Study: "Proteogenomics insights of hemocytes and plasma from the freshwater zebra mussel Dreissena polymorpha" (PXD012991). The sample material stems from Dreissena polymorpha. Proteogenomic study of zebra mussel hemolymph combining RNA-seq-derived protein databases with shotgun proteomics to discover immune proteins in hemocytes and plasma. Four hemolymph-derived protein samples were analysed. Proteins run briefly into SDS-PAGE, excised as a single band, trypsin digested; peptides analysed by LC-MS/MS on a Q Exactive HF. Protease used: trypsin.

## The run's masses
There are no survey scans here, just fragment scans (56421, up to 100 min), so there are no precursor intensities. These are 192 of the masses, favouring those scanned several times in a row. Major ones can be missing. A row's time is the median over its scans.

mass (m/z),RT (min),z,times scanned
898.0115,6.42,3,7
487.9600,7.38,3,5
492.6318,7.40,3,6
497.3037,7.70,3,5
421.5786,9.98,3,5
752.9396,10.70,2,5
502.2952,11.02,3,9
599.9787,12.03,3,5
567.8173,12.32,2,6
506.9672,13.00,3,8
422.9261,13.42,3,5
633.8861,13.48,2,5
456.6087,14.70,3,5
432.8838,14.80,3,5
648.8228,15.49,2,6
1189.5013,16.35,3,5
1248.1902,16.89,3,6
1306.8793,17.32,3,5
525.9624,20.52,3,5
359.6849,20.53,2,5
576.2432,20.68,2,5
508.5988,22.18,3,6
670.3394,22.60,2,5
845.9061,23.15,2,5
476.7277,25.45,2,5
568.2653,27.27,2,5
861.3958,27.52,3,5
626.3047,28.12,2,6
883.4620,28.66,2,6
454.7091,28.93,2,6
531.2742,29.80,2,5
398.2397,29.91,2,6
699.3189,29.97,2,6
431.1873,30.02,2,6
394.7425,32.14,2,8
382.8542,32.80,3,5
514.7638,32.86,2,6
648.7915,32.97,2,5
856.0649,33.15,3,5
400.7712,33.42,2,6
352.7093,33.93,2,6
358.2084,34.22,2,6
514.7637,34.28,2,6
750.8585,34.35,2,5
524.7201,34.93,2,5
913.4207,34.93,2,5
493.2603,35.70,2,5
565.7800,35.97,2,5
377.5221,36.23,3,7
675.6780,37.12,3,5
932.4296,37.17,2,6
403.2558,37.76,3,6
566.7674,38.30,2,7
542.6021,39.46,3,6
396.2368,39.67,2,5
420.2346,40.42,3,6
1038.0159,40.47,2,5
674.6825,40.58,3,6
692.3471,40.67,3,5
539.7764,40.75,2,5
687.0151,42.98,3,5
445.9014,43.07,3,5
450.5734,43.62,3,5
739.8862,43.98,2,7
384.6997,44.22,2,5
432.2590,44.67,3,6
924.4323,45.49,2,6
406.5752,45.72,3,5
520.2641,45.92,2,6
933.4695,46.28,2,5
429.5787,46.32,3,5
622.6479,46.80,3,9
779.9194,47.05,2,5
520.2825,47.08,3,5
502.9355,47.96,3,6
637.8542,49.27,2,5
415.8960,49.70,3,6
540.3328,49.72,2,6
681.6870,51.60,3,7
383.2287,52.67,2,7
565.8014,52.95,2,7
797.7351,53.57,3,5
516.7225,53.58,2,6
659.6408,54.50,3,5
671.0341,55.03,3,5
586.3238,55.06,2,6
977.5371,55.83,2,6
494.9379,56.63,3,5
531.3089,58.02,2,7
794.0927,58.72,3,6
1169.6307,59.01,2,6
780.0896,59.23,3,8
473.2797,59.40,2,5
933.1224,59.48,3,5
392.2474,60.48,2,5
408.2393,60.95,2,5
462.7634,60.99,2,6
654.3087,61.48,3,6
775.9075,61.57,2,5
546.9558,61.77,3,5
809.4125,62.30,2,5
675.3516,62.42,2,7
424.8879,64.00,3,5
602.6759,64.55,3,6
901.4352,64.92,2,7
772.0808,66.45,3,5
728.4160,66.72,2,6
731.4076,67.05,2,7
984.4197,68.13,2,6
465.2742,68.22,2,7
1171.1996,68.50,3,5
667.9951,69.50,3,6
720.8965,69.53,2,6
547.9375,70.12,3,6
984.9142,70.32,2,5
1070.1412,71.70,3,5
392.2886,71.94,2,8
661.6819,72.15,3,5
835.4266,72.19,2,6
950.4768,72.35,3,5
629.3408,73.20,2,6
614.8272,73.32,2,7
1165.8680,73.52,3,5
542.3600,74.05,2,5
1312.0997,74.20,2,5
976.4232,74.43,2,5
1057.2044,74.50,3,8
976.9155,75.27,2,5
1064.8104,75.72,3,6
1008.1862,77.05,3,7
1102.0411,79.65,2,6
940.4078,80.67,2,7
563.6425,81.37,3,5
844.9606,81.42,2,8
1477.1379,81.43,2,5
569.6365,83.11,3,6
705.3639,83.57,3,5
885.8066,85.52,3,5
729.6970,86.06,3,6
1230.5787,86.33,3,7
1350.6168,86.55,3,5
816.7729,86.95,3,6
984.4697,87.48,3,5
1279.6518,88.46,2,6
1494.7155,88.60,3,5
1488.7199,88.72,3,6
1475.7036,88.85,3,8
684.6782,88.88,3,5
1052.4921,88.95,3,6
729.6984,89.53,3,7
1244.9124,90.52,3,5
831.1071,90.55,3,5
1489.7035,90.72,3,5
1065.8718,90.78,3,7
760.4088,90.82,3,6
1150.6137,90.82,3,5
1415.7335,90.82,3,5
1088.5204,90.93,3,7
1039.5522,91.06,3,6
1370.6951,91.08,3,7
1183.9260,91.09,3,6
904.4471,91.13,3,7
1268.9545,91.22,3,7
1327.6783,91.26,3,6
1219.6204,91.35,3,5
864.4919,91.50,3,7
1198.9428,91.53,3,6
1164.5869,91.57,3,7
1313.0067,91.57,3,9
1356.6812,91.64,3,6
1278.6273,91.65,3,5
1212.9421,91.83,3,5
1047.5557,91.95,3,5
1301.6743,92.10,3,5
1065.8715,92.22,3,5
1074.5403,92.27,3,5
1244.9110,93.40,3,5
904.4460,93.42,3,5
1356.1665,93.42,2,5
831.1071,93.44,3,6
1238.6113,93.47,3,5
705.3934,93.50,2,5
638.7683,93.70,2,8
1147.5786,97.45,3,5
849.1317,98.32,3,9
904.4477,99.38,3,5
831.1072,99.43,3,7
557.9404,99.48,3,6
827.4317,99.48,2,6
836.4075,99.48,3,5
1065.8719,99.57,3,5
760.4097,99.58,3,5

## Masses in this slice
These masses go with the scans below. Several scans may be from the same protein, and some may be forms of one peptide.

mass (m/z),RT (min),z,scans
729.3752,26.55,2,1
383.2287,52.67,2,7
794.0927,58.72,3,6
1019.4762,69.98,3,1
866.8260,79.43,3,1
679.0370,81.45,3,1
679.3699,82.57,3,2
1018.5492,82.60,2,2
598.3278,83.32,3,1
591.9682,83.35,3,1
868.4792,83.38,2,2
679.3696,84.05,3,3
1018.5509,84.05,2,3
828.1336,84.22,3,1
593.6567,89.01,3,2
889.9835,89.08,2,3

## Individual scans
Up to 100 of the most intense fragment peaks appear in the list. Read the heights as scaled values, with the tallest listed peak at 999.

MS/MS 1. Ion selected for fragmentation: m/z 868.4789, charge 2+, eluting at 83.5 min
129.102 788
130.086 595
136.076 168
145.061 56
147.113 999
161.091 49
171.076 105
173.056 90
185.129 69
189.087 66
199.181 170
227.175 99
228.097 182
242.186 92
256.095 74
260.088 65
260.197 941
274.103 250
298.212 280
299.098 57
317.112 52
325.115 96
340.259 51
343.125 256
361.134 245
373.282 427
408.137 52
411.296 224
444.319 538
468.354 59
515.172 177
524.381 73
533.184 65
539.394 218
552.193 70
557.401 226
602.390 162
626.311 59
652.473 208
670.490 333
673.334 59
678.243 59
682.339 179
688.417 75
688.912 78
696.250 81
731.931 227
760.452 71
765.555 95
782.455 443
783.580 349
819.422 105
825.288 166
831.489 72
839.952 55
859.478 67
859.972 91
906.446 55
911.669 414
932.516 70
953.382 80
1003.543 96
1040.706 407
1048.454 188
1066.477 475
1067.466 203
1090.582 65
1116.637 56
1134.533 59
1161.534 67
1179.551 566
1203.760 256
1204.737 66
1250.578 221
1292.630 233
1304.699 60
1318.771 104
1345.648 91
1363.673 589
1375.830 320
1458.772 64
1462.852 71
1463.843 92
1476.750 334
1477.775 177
Top candidate: GDTSGDYEKLLLALIK
Reliability: secure
From: Annexin (DPMN_098065, A0A9D4R6A9)
Marked peaks:
147.113: y1
260.197: y2
129.102: y1-H2O
130.086: y1-NH3
1363.673: b13
1179.551: b11
444.319: y4
1066.477: b10
782.455: y14^2
373.282: y3
911.669: y8
1040.706: y9
783.580: y7
1476.750: b14
670.490: y6
1375.830: y12
298.212: internal LLA
1203.760: y10
343.125: b4-H2O
274.103: b3
361.134: b4
1292.630: b12
731.931: y13^2
557.401: y5
411.296: internal LLLA
1048.454: b10-H2O
682.339: b13^2
515.172: b6-H2O
199.181: internal LL-CO
136.076: Y immonium
825.288: b8
602.390: y10^2
171.076: internal TS-H2O
227.175: internal LL
242.186: y2-H2O
1463.843: y13 M+1
859.972: p-NH3^2
1345.648: b13-H2O
173.056: b2
696.250: b7
953.382: b9
688.417: y12^2
256.095: b3-H2O
1462.852: y13
185.129: internal LA
859.478: p-H2O^2
1161.534: b11-H2O
189.087: internal TS
533.184: b6
260.088: internal SGD
1458.772: b14-H2O
678.243: b7-H2O
468.354: internal KLLL
673.334: b13-H2O^2
145.061: a2
839.952: y15^2
408.137: internal DYE
340.259: internal LLL
161.091: internal TS-CO

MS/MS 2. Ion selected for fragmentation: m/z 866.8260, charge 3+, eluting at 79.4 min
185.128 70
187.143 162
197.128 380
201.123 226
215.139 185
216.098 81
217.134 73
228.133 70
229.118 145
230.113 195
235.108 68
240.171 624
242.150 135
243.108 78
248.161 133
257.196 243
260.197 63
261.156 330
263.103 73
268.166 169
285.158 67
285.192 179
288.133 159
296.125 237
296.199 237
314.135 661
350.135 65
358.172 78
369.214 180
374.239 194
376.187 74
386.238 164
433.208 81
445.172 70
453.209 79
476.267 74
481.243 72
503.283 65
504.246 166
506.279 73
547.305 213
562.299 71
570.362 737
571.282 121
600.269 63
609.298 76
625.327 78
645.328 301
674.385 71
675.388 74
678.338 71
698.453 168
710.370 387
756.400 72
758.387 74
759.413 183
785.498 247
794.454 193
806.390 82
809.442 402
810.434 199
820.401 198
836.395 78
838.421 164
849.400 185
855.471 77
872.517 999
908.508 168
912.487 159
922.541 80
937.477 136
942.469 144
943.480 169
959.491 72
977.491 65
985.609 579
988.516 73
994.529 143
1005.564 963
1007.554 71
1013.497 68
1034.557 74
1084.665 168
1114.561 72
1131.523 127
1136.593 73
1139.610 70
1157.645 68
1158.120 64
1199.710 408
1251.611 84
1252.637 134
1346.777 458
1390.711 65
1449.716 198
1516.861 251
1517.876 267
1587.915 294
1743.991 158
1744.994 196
Top candidate: K[Carbamyl]LTQQNVGVAGLFDVLSSKPVLNK
Reliability: favoured
Other contenders: [Carbamyl]-KLTQQNVGVAGLFDVLSSKPVLNK [outside chance]
From: Acid ceramidase (DPMN_108681, A0A9D4K9A5)
Marked peaks (best match):
872.517: y8
570.362: y5
985.609: y9
1346.777: y12
1199.710: y11
261.156: y2
1587.915: y15
1517.876: y14 M+1
1516.861: y14
785.498: y7
257.196: a2
1744.994: y17 M+1
374.239: y3
794.454: y15^2
369.214: b3-NH3
285.192: b2
268.166: b2-NH3
1084.665: y10
698.453: y6
386.238: b3
912.487: b8
1743.991: y17
994.529: b9-NH3
242.150: internal AGL
433.208: internal GLFD
625.327: b5-NH3
358.172: internal TQQ
855.471: b7
1034.557: y20-NH3^2
376.187: internal LFD
506.279: b9^2
756.400: b6
228.133: internal GVA
1139.610: b11
1157.645: y22^2

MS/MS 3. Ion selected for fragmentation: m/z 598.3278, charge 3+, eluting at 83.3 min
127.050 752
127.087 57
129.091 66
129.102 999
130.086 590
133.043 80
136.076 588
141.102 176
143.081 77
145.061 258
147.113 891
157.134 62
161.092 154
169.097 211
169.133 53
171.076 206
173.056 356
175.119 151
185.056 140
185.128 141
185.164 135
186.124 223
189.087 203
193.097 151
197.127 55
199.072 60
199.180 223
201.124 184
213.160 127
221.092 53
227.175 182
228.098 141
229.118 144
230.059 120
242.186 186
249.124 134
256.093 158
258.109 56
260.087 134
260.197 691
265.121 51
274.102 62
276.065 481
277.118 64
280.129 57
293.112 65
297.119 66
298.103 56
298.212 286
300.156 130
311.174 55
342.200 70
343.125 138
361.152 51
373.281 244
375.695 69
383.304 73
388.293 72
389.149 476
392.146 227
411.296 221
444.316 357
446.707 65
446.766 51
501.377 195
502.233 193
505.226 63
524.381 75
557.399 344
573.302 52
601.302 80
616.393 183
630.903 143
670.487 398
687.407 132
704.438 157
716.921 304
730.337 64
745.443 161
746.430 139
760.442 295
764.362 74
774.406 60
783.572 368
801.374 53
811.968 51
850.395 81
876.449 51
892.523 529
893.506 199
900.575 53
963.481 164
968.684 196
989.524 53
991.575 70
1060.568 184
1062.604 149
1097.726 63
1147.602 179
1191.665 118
Relative to scan 1, this peptide measures about 57.02 Da heavier. The peaks in common include scan 1's b3, y1, y2, y3, y4, y5, y6 and y7. Moved by the same mass, divided by the ion's charge: scan 1's y8 to 968.684, y9 to 1097.726, y10^2 to 630.903, y12^2 to 716.921, y13^2 to 760.442.
Top candidate: GDTSGDYEK[Carbamidomethyl]LLLALIK
Reliability: probable
From: Annexin (DPMN_098065, A0A9D4R6A9)
Marked peaks:
129.102: y1-H2O
147.113: y1
260.197: y2
130.086: y1-NH3
136.076: Y immonium
670.487: y6
783.572: y7
444.316: y4
173.056: b2
557.399: y5
716.921: y12^2
760.442: y13^2
298.212: internal LLA
145.061: a2
373.281: y3
411.296: internal LLLA
968.684: y8
242.186: y2-H2O
256.093: b3-H2O
630.903: y10^2
343.125: b4-H2O
260.087: internal SGD
1097.726: y9
274.102: b3

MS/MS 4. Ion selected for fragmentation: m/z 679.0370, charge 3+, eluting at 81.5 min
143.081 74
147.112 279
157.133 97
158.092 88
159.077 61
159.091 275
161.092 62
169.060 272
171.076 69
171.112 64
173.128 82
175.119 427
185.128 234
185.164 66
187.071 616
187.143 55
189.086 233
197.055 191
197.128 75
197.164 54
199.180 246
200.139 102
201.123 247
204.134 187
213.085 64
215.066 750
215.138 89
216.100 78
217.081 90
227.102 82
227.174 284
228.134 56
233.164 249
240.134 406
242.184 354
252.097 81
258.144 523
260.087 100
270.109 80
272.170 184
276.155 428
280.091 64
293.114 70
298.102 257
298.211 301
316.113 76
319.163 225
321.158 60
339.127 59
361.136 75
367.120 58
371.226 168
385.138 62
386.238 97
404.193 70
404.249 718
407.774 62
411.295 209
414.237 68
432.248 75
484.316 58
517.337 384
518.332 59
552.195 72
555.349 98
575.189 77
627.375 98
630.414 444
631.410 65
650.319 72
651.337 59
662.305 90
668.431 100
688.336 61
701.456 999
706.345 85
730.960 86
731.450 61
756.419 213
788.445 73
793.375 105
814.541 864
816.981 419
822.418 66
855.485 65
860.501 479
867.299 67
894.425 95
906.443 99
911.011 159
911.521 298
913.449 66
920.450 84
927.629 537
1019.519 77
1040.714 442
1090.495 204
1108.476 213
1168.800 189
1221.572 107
Top candidate: [Acetyl]-GDTSGDYEKLLLALIKEK
Reliability: favoured
From: Annexin (DPMN_098065, A0A9D4R6A9), if the peptide is right
Marked peaks:
701.456: y6
814.541: y7
215.066: b2
404.249: y3
187.071: a2
927.629: y8
258.144: y2-H2O
860.501: y15^2
630.414: y5
1040.714: y9
276.155: y2
816.981: y14^2
517.337: y4
242.184: internal KL
298.211: internal LLA
911.521: y16^2 M+1
227.174: internal LL
147.112: y1
298.102: b3-H2O
199.180: internal LL-CO
185.128: internal LA
189.086: internal TS
1108.476: b10
411.295: internal LLLA
197.055: b2-H2O
1168.800: y10
371.226: internal EKL
911.011: y16^2
1221.572: b11
260.087: internal SGD
157.133: internal LA-CO
386.238: y3-H2O
217.081: internal DT
730.960: y12^2
575.189: b6
316.113: b3
361.136: internal DTSG
293.114: internal YE
171.076: internal TS-H2O
867.299: b8
161.092: internal TS-CO
385.138: b4-H2O
407.774: y7^2
484.316: internal EKLL

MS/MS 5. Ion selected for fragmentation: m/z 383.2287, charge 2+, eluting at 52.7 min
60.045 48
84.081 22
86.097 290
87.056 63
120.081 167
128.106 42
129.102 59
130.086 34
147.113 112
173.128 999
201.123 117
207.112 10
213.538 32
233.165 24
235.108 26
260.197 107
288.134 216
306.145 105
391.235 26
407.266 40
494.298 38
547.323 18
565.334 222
Top candidate: SLASFIK
Reliability: secure
From: Annexin (DPMN_098065, A0A9D4R6A9)
Marked peaks:
173.128: a2
86.097: L/I immonium
565.334: y5
288.134: internal ASF-H2O
120.081: F immonium
201.123: b2
147.113: y1
260.197: y2
306.145: internal ASF
129.102: y1-H2O
60.045: a1
407.266: y3
494.298: y4
130.086: y1-NH3
235.108: internal SF
84.081: K-NH3 immonium
547.323: y5-H2O
207.112: internal SF-CO

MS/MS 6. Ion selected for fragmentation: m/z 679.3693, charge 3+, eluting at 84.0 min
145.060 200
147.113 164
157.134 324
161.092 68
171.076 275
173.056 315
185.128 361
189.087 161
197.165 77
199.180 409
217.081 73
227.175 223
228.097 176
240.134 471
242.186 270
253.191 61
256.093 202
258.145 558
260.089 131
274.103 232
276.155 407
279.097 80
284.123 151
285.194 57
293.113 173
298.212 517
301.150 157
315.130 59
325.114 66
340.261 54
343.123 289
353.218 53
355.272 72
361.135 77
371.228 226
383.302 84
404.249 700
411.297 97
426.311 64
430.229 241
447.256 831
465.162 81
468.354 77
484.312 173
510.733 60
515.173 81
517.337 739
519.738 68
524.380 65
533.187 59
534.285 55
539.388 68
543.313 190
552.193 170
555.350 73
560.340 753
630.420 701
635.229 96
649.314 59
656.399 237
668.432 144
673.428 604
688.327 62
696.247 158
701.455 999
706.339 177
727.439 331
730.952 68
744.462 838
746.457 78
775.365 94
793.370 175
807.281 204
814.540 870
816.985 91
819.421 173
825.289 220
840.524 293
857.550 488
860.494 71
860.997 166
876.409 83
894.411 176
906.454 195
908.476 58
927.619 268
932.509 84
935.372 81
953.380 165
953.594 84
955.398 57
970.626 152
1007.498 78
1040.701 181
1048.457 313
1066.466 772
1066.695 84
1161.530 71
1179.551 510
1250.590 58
Relative to scan 3, this peptide measures about 243.12 Da heavier. Recurring here: scan 3's b2, b3 and y1.
Top candidate: GDTSGDYEKLLLALIK[Carbamyl]EK
Reliability: probable
From: Annexin (DPMN_098065, A0A9D4R6A9)
Marked peaks:
744.462: y6
447.256: y3
1066.466: b10
560.340: y4
673.428: y5
258.145: y2-H2O
298.212: internal LLA
1179.551: b11
857.550: y7
199.180: internal LL-CO
276.155: y2
185.128: internal LA
727.439: y6-NH3
157.134: internal LA-CO
173.056: b2
1048.457: b10-H2O
840.524: y7-NH3
343.123: b4-H2O
171.076: internal TS-H2O
242.186: internal KL
430.229: y3-NH3
656.399: y5-NH3
274.103: b3
371.228: internal EKL
227.175: internal LL
825.289: b8
807.281: b8-H2O
256.093: b3-H2O
145.060: a2
543.313: y4-NH3
293.113: internal YE
484.312: internal EKLL
953.380: b9
147.113: y1
189.087: internal TS
696.247: b7
301.150: internal K[Carbamyl]E
970.626: y8
260.089: internal SGD
411.297: internal LLLA
1066.695: y9-NH3
953.594: y8-NH3
465.162: internal GDYE
515.173: b6-H2O
935.372: b9-H2O
279.097: internal DY
361.135: b4
468.354: internal KLLL
217.081: internal DT
355.272: internal KLL
161.092: internal TS-CO
533.187: b6
285.194: internal IK[Carbamyl]
340.261: internal LLL
353.218: internal EKL-H2O

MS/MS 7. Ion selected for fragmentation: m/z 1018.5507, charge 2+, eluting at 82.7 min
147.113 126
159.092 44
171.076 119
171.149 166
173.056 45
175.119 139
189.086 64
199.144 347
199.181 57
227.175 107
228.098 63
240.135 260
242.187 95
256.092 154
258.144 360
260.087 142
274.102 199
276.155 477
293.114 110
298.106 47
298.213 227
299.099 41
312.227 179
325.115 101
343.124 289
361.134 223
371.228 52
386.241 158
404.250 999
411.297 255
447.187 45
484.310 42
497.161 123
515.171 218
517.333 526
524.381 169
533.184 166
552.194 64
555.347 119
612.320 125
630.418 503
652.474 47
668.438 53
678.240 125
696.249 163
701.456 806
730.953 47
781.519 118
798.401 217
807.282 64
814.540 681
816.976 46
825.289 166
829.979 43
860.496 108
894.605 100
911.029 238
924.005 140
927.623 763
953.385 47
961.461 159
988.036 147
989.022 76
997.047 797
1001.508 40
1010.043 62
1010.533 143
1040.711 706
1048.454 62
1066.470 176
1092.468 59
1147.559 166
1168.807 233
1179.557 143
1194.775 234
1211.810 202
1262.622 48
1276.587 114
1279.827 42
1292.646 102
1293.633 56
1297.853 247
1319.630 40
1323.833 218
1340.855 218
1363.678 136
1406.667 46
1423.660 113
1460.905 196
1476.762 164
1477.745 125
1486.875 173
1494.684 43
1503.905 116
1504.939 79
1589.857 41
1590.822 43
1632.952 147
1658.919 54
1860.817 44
Same neutral mass as scan 6, in a different charge state. A modification may sit on another residue here, which would move the fragments between the two sites. The peaks in common include that scan's b2, b3, b4, b6, b7, b8, y1 and y2.
Top candidate: GDTSGDYEK[Carbamyl]LLLALIKEK
Reliability: probable
From: Annexin (DPMN_098065, A0A9D4R6A9)
Marked peaks:
404.250: y3
701.456: y6
927.623: y8
1040.711: y9
814.540: y7
517.333: y4
630.418: y5
276.155: y2
258.144: y2-H2O
343.124: b4-H2O
411.297: internal LLLA
1194.775: y10-NH3
298.213: internal LLA
361.134: b4
1323.833: y11-NH3
1340.855: y11
515.171: b6-H2O
1211.810: y10
274.102: b3
1486.875: y12-NH3
533.184: b6
825.289: b8
696.249: b7
386.241: y3-H2O
256.092: b3-H2O
260.087: internal SGD
924.005: y16-NH3^2
147.113: y1
678.240: b7-H2O
171.076: internal TS-H2O
1503.905: y12
293.114: internal YE
227.175: internal LL
242.187: internal IK
189.086: internal TS
807.282: b8-H2O
1010.043: p-NH3^2
199.181: internal LL-CO
1658.919: y14-NH3
371.228: internal IKE
1406.667: b13
173.056: b2
829.979: y14-NH3^2
484.310: internal LIKE

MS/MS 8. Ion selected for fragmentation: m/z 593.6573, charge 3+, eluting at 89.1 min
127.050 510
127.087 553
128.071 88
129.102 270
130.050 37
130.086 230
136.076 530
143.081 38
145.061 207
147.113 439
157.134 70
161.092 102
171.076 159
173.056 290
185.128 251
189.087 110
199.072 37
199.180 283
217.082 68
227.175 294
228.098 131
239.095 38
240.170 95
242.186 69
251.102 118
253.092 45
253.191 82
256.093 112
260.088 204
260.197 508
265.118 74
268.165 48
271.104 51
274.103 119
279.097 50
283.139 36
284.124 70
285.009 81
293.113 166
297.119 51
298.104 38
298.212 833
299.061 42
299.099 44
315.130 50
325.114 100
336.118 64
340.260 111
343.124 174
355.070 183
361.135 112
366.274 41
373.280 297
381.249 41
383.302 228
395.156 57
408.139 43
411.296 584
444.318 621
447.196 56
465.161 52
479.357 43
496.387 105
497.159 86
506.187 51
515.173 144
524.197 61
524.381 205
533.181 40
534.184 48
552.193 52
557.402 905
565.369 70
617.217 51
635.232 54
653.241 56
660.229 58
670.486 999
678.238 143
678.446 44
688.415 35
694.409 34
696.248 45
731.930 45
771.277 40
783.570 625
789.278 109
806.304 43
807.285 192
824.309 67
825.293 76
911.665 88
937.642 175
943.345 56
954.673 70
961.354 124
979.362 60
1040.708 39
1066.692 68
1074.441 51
Compared with scan 3, the neutral mass is about 14.01 Da lighter. Recurring here: that scan's b3, y1, y2, y3, y4, y5, y6 and y7. Shifted by that mass: scan 3's y8 to 954.673.
Top candidate: GDTSGDYEK[Carbamyl]LLLALIK
Reliability: probable
From: Annexin (DPMN_098065, A0A9D4R6A9)
Marked peaks:
670.486: y6
557.402: y5
298.212: internal LLA
783.570: y7
444.318: y4
411.296: internal LLLA
136.076: Y immonium
260.197: y2
147.113: y1
373.280: y3
227.175: internal LL
173.056: b2
199.180: internal LL-CO
129.102: y1-H2O
185.128: internal LA
130.086: y1-NH3
145.061: a2
260.088: internal SGD
807.285: b8-H2O
937.642: y8-NH3
343.124: b4-H2O
293.113: internal YE
171.076: internal TS-H2O
515.173: b6-H2O
678.238: b7-H2O
274.103: b3
251.102: internal DY-CO
361.135: b4
256.093: b3-H2O
340.260: internal LLL
189.087: internal TS
161.092: internal TS-CO
825.293: b8
265.118: internal YE-CO
954.673: y8
157.134: internal LA-CO
242.186: y2-H2O
217.082: internal DT
1066.692: y9-NH3
336.118: internal GDY
979.362: b9-NH3
465.161: internal GDYE
279.097: internal DY
696.248: b7
408.139: internal DYE
533.181: b6
199.072: internal DT-H2O

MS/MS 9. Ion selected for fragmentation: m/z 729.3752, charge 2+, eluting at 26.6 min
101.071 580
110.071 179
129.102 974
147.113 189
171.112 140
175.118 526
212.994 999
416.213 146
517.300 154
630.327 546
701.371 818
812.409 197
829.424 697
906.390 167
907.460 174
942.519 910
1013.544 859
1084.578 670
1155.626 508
Top candidate: SSQAAALQAGQAQAR
Reliability: secure
From: Pericentriolar material 1 protein C-terminal domain-containing protein (DPMN_103129, A0A9D4H7B7)
Marked peaks:
942.519: y9
1013.544: y10
701.371: y7
829.424: y8
1084.578: y11
101.071: Q immonium
630.327: y6
175.118: y1
1155.626: y12
812.409: y8-NH3

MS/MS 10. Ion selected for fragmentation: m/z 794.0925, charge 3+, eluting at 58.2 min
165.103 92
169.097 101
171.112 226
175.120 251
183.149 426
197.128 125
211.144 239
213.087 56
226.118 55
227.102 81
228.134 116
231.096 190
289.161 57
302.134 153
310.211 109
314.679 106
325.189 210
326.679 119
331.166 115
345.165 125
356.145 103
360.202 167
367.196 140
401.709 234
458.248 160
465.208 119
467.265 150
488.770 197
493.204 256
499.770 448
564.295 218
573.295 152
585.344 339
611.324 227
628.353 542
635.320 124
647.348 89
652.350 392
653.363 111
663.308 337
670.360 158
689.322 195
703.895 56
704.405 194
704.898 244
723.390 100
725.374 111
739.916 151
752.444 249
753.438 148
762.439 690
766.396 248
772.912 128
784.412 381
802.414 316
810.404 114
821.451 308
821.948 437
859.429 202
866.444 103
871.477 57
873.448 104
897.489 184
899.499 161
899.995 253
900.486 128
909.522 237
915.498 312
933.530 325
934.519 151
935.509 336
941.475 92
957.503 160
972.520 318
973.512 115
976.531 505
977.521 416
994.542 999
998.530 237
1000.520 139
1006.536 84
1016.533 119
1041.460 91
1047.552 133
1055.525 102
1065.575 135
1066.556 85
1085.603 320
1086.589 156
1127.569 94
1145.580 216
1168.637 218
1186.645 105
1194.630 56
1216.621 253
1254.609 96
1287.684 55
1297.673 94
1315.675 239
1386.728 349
Top candidate: FFHRQLGSILQDTLAKYEGR selected as M+1
Reliability: outside chance
From: Pericentriolar material 1 protein C-terminal domain-containing protein (DPMN_103129, A0A9D4H7B7), if the peptide is right
Marked peaks:
652.350: y5
175.120: y1
1086.589: b9
1065.575: b18-H2O^2
635.320: y5-NH3
326.679: y5^2
973.512: b8
723.390: y6
647.348: y11^2
703.895: y12^2

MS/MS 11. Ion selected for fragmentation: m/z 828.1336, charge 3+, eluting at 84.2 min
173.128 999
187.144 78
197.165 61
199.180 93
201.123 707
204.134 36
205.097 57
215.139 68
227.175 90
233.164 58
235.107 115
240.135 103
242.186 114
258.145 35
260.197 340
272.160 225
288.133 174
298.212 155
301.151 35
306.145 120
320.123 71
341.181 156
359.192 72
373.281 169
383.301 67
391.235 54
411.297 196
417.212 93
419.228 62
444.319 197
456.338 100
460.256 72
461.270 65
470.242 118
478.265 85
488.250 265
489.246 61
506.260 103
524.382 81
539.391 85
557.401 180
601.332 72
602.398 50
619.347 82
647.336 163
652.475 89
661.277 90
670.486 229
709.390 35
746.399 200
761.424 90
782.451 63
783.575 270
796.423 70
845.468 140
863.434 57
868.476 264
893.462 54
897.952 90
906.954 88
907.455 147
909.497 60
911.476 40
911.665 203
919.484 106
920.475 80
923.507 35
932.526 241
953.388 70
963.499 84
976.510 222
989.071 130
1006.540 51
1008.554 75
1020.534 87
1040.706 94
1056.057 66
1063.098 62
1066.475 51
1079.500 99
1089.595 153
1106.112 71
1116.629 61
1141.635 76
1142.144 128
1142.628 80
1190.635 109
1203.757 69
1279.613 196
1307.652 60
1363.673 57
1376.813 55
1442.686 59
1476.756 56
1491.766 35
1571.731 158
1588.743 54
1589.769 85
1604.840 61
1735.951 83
Against scan 3, the neutral mass is about 689.42 Da heavier. Recurring here: scan 3's y2, y3, y4, y5, y6 and y7.
Top candidate: SLASFIKGDTSGDYEKLLLALIK
Reliability: secure
From: Annexin (DPMN_098065, A0A9D4R6A9)
Marked peaks:
173.128: a2
201.123: b2
260.197: y2
783.575: y7
488.250: b5-H2O
868.476: y16^2
932.526: y17^2
670.486: y6
272.160: b3
911.665: y8
444.319: y4
1279.613: b13
411.297: internal LLLA
557.401: y5
288.133: internal ASF-H2O
373.281: y3
1571.731: b15
341.181: b4-H2O
298.212: internal LLA
907.455: b17^2 M+1
989.071: y18^2
1142.144: y21^2 M+1
306.145: internal ASF
235.107: internal SF
242.186: y2-H2O
919.484: b9
240.135: internal EK-H2O
506.260: b5
456.338: y8^2
1040.706: y9
199.180: internal LL-CO
897.952: b17-H2O^2
227.175: internal LL
761.424: y21^3
906.954: b17^2
1020.534: b10
478.265: a5
963.499: b18^2
1735.951: y16
619.347: b6
187.144: y3^2
1141.635: y21^2
601.332: b6-H2O
359.192: b4
1106.112: y20^2
1203.757: y10
782.451: y14^2
419.228: internal LASF
1442.686: b14
258.145: internal EK
923.507: y17-H2O^2
301.151: internal KGD

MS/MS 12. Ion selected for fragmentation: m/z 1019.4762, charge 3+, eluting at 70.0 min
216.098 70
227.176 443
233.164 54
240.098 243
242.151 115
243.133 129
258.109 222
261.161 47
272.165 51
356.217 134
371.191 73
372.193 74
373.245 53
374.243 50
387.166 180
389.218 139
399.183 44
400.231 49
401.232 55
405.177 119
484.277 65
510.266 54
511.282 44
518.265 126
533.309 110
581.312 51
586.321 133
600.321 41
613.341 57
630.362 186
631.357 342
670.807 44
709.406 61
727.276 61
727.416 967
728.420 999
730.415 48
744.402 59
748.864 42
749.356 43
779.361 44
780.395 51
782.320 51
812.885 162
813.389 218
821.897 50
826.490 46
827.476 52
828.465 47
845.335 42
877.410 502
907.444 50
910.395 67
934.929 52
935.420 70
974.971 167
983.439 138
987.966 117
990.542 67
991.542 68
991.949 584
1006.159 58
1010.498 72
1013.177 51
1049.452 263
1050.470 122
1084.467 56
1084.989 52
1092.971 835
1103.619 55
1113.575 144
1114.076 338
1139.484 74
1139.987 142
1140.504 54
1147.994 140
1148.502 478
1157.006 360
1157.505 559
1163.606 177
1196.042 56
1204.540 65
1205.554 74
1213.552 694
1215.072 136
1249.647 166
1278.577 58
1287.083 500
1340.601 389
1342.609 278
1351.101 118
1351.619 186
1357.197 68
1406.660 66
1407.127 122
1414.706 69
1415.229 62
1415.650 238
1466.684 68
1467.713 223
Top candidate: LLEQFLQSDNDEQRPGYIQC[Carbamidomethyl]GNFER
Reliability: secure
From: Bcl-2 Bcl-2 homology region 1-3 domain-containing protein (DPMN_042671, A0A9D4D0T6)
Marked peaks:
727.416: b6-NH3
1092.971: y18^2
1213.552: y20^2
991.949: y16^2
1157.505: y19^2 M+1
877.410: y14^2
1287.083: y21^2
1148.502: y19-NH3^2
227.176: b2
1340.601: y11
1157.006: y19^2
631.357: b5
1342.609: y22-NH3^2
1049.452: y17^2
240.098: internal EQ-H2O
1415.650: y23^2
258.109: internal EQ
813.389: y13^2 M+1
387.166: internal EQF-H2O
812.885: y13^2
1147.994: y19-H2O^2
389.218: internal QFL
983.439: y16-NH3^2
356.217: b3
243.133: internal LE
518.265: internal LEQF
1407.127: y23-NH3^2
405.177: internal EQF
1351.101: y22^2
242.151: internal LQ
371.191: internal LEQ
216.098: internal QS
910.395: y7
484.277: b4
1204.540: y20-H2O^2
1278.577: y21-NH3^2
613.341: b5-H2O
1084.467: y18-NH3^2
233.164: internal FL-CO
934.929: y15^2
782.320: y6
907.444: b15^2
261.161: internal FL
670.807: y11^2
748.864: y12^2

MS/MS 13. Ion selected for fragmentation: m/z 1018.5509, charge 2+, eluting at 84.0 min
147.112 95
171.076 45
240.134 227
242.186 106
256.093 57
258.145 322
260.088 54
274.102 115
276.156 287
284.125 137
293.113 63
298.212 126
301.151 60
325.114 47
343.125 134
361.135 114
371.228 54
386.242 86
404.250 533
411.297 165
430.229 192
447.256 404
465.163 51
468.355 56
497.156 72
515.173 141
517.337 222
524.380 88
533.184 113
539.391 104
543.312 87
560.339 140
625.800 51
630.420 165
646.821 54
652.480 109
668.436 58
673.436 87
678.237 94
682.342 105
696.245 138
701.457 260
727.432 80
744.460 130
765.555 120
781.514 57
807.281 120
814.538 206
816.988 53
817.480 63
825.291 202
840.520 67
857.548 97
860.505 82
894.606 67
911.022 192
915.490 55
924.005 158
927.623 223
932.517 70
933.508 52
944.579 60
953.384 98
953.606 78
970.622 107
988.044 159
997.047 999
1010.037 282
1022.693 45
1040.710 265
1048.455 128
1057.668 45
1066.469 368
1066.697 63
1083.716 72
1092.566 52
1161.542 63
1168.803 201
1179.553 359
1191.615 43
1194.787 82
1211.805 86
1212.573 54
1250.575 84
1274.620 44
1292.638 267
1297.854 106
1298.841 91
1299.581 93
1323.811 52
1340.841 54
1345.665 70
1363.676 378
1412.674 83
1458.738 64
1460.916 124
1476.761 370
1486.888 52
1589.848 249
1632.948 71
Same precursor as scan 7. A modification may sit on another residue here, which would move the fragments between the two sites. The peaks in common include scan 7's b4, b6, b7, b8, y1, y2, y10 and y11.
Top candidate: GDTSGDYEKLLLALIK[Carbamyl]EK
Reliability: probable
From: Annexin (DPMN_098065, A0A9D4R6A9)
Marked peaks:
447.256: y3
1363.676: b13
1476.761: b14
1066.469: b10
1179.553: b11
258.145: y2-H2O
276.156: y2
1010.037: p-NH3^2
1292.638: b12
1589.848: b15
825.291: b8
430.229: y3-NH3
411.297: internal LLLA
924.005: y16-NH3^2
515.173: b6-H2O
560.339: y4
696.245: b7
343.125: b4-H2O
744.460: y6
1048.455: b10-H2O
298.212: internal LLA
807.281: b8-H2O
274.102: b3
361.135: b4
533.184: b6
970.622: y8
242.186: internal KL
682.342: b13^2
953.384: b9
857.548: y7
147.112: y1
678.237: b7-H2O
543.312: y4-NH3
1211.805: y10
1194.787: y10-NH3
727.432: y6-NH3
953.606: y8-NH3
1083.716: y9
1345.665: b13-H2O
932.517: y16^2
840.520: y7-NH3
1458.738: b14-H2O
1066.697: y9-NH3
293.113: internal YE
1161.542: b11-H2O
301.151: internal K[Carbamyl]E
256.093: b3-H2O
468.355: internal KLLL
260.088: internal SGD
371.228: internal EKL
1340.841: y11
646.821: b12^2
1323.811: y11-NH3
1486.888: y12-NH3
465.163: internal GDYE
1274.620: b12-H2O

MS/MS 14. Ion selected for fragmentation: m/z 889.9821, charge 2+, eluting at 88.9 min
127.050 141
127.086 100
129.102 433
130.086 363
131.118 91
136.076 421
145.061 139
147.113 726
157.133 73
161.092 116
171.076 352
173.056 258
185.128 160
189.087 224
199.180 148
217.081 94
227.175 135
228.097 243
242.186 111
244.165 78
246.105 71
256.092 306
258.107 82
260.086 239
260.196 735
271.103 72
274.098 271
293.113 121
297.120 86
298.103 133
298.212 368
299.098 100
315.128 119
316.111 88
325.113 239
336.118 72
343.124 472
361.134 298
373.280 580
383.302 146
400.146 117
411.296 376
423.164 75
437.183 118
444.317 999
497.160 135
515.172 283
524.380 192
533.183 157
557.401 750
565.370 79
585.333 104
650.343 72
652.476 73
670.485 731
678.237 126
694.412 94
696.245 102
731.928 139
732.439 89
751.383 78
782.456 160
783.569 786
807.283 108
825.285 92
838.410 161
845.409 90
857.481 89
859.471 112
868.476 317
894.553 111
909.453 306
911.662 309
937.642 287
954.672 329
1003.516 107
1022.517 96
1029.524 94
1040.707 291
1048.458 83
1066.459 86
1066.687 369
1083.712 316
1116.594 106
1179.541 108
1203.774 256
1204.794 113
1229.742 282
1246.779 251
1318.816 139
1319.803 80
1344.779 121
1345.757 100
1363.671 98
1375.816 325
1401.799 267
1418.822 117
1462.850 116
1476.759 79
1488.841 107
Same neutral mass as scan 8, in a different charge state and at about the same time. The peaks in common include scan 8's y1, y2, y3, y4, y5, y6, y7 and y8.
Top candidate: GDTSGDYEK[Carbamyl]LLLALIK
Reliability: probable
From: Annexin (DPMN_098065, A0A9D4R6A9)
Marked peaks:
444.317: y4
783.569: y7
557.401: y5
260.196: y2
670.485: y6
147.113: y1
373.280: y3
343.124: b4-H2O
129.102: y1-H2O
136.076: Y immonium
411.296: internal LLLA
1066.687: y9-NH3
298.212: internal LLA
130.086: y1-NH3
171.076: internal TS-H2O
954.672: y8
1083.712: y9
256.092: b3-H2O
361.134: b4
937.642: y8-NH3
515.172: b6-H2O
1229.742: y10-NH3
1401.799: y12-NH3
173.056: b2
1246.779: y10
260.086: internal SGD
189.087: internal TS
185.128: internal LA
533.183: b6
199.180: internal LL-CO
145.061: a2
227.175: internal LL
678.237: b7-H2O
1344.779: y11-NH3
293.113: internal YE
1418.822: y12
400.146: b5-H2O
161.092: internal TS-CO
242.186: y2-H2O
807.283: b8-H2O
1488.841: y13-NH3
696.245: b7
217.081: internal DT
825.285: b8
751.383: b14-H2O^2
157.133: internal LA-CO
336.118: internal GDY
246.105: a3

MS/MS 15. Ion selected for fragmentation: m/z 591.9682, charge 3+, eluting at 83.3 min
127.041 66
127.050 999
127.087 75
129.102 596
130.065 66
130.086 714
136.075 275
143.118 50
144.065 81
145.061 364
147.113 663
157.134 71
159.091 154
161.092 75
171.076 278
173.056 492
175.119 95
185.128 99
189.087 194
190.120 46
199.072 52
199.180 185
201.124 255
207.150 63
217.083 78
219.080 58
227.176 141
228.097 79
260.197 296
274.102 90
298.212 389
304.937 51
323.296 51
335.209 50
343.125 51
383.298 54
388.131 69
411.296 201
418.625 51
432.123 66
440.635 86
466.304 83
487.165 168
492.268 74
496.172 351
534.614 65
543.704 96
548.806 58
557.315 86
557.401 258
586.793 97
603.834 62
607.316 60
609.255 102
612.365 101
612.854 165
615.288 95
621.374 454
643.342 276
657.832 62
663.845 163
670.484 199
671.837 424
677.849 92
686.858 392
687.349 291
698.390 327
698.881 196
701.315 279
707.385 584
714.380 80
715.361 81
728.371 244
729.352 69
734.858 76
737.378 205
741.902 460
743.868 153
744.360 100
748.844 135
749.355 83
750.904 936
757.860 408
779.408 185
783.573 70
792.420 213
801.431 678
Relative to scan 3, the neutral mass is about 19.08 Da lighter. Recurring here: that scan's b2, b3, y1, y2, y5, y6 and y7. Shifted by that mass, divided by the ion's charge: that scan's y10^2 to 621.374, y12^2 to 707.385, y13^2 to 750.904.
Top candidate: GDTSGDYEKLLLALIK + a calcium ion in place of two protons (+37.947 Da) (site open)
Reliability: probable
From: Annexin (DPMN_098065, A0A9D4R6A9)
Marked peaks:
750.904: y13^2
130.086: y1-NH3
801.431: y14^2
147.113: y1
129.102: y1-H2O
707.385: y12^2
173.056: b2
741.902: y13-H2O^2
621.374: y10^2
757.860: b14^2
298.212: internal LLA
145.061: a2
496.172: b9^2
698.390: y12-H2O^2
260.197: y2
701.315: b13^2
171.076: internal TS-H2O
136.075: Y immonium
557.401: y5
792.420: y14-H2O^2
411.296: internal LLLA
670.484: y6
698.881: y12-NH3^2
189.087: internal TS
199.180: internal LL-CO
487.165: b9-H2O^2
612.854: y10-NH3^2
227.176: internal LL
748.844: b14-H2O^2
609.255: b11^2
612.365: y10-H2O^2
185.128: internal LA
543.704: b10-H2O^2
274.102: b3
749.355: b14-NH3^2
217.083: internal DT
161.092: internal TS-CO
157.134: internal LA-CO
783.573: y7
199.072: internal DT-H2O
343.125: b4-H2O

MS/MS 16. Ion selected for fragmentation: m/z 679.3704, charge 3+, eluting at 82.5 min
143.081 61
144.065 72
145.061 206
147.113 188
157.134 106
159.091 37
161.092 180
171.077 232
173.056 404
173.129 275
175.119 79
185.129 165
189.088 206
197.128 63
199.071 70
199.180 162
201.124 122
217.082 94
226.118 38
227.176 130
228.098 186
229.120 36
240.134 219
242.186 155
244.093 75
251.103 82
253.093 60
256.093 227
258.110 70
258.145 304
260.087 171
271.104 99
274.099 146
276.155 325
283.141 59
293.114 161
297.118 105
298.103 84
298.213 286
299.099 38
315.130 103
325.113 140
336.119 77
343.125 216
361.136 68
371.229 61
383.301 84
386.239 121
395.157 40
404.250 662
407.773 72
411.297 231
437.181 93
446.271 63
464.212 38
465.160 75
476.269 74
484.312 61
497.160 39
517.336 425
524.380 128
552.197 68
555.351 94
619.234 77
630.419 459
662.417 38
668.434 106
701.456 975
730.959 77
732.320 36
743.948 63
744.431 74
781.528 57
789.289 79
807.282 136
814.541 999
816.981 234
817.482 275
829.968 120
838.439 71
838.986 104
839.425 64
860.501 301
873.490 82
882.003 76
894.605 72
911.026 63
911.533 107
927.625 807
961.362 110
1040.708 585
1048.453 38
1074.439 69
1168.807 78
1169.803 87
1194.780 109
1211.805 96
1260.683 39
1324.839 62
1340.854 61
Same neutral mass as scan 13, at another charge, but 2 min earlier. A modification may sit on another residue here, which would move the fragments between the two sites. The peaks in common include scan 13's b4, y1, y2, y10 and y11.
Top candidate: GDTSGDYEK[Carbamyl]LLLALIKEK
Reliability: probable
From: Annexin (DPMN_098065, A0A9D4R6A9)
Marked peaks:
814.541: y7
701.456: y6
927.625: y8
404.250: y3
1040.708: y9
630.419: y5
517.336: y4
173.056: b2
276.155: y2
258.145: y2-H2O
298.213: internal LLA
171.077: internal TS-H2O
411.297: internal LLLA
256.093: b3-H2O
343.125: b4-H2O
189.088: internal TS
145.061: a2
147.113: y1
161.092: internal TS-CO
260.087: internal SGD
185.129: internal LA
199.180: internal LL-CO
293.114: internal YE
242.186: internal IK
807.282: b8-H2O
227.176: internal LL
386.239: y3-H2O
829.968: y14-NH3^2
1194.780: y10-NH3
157.134: internal LA-CO
1211.805: y10
217.082: internal DT
873.490: y15-NH3^2
336.119: internal GDY
882.003: y15^2
465.160: internal GDYE
407.773: y7^2
199.071: internal DT-H2O
361.136: b4
743.948: y12-NH3^2
484.312: internal LIKE
371.229: internal IKE
1340.854: y11
464.212: internal YEK[Carbamyl]
662.417: y11-NH3^2

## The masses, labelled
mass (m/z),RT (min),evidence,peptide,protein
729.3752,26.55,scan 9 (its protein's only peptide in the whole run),SSQAAALQAGQAQAR,Pericentriolar material 1 protein C-terminal domain-containing protein (A0A9D4H7B7) (rests on one peptide)
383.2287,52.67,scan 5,SLASFIK,Annexin (A0A9D4R6A9)
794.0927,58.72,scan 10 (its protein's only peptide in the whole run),FFHRQLGSILQDTLAKYEGR selected as M+1 (only a guess),"Pericentriolar material 1 protein C-terminal domain-containing protein (A0A9D4H7B7), if the peptide is right (rests on one peptide)"
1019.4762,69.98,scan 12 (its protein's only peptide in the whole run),LLEQFLQSDNDEQRPGYIQC[Carbamidomethyl]GNFER,Bcl-2 Bcl-2 homology region 1-3 domain-containing protein (A0A9D4D0T6) (rests on one peptide)
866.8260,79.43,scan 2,K[Carbamyl]LTQQNVGVAGLFDVLSSKPVLNK (site uncertain),Acid ceramidase (A0A9D4K9A5)
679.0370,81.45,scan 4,[Acetyl]-GDTSGDYEKLLLALIKEK (uncertain),"Annexin (A0A9D4R6A9), if the peptide is right"
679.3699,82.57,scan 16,GDTSGDYEK[Carbamyl]LLLALIKEK,Annexin (A0A9D4R6A9)
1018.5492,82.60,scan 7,GDTSGDYEK[Carbamyl]LLLALIKEK,Annexin (A0A9D4R6A9)
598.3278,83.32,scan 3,GDTSGDYEK[Carbamidomethyl]LLLALIK,Annexin (A0A9D4R6A9)
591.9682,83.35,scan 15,"GDTSGDYEKLLLALIK, carrying a calcium ion in place of two protons (+37.947 Da) at an undetermined site",Annexin (A0A9D4R6A9)
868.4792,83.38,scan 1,GDTSGDYEKLLLALIK,Annexin (A0A9D4R6A9)
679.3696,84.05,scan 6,GDTSGDYEKLLLALIK[Carbamyl]EK,Annexin (A0A9D4R6A9)
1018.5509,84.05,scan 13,GDTSGDYEKLLLALIK[Carbamyl]EK,Annexin (A0A9D4R6A9)
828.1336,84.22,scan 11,SLASFIKGDTSGDYEKLLLALIK,Annexin (A0A9D4R6A9)
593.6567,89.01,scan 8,GDTSGDYEK[Carbamyl]LLLALIK,Annexin (A0A9D4R6A9)
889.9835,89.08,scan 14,GDTSGDYEK[Carbamyl]LLLALIK,Annexin (A0A9D4R6A9)

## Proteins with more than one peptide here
- Scans 1, 3, 5, 6, 7, 8, 11, 13, 14, 15 and 16: 4 peptides of Annexin (DPMN_098065, A0A9D4R6A9). These scans cover residues 304-328 of its 328 residues. Scan 4 may belong here too.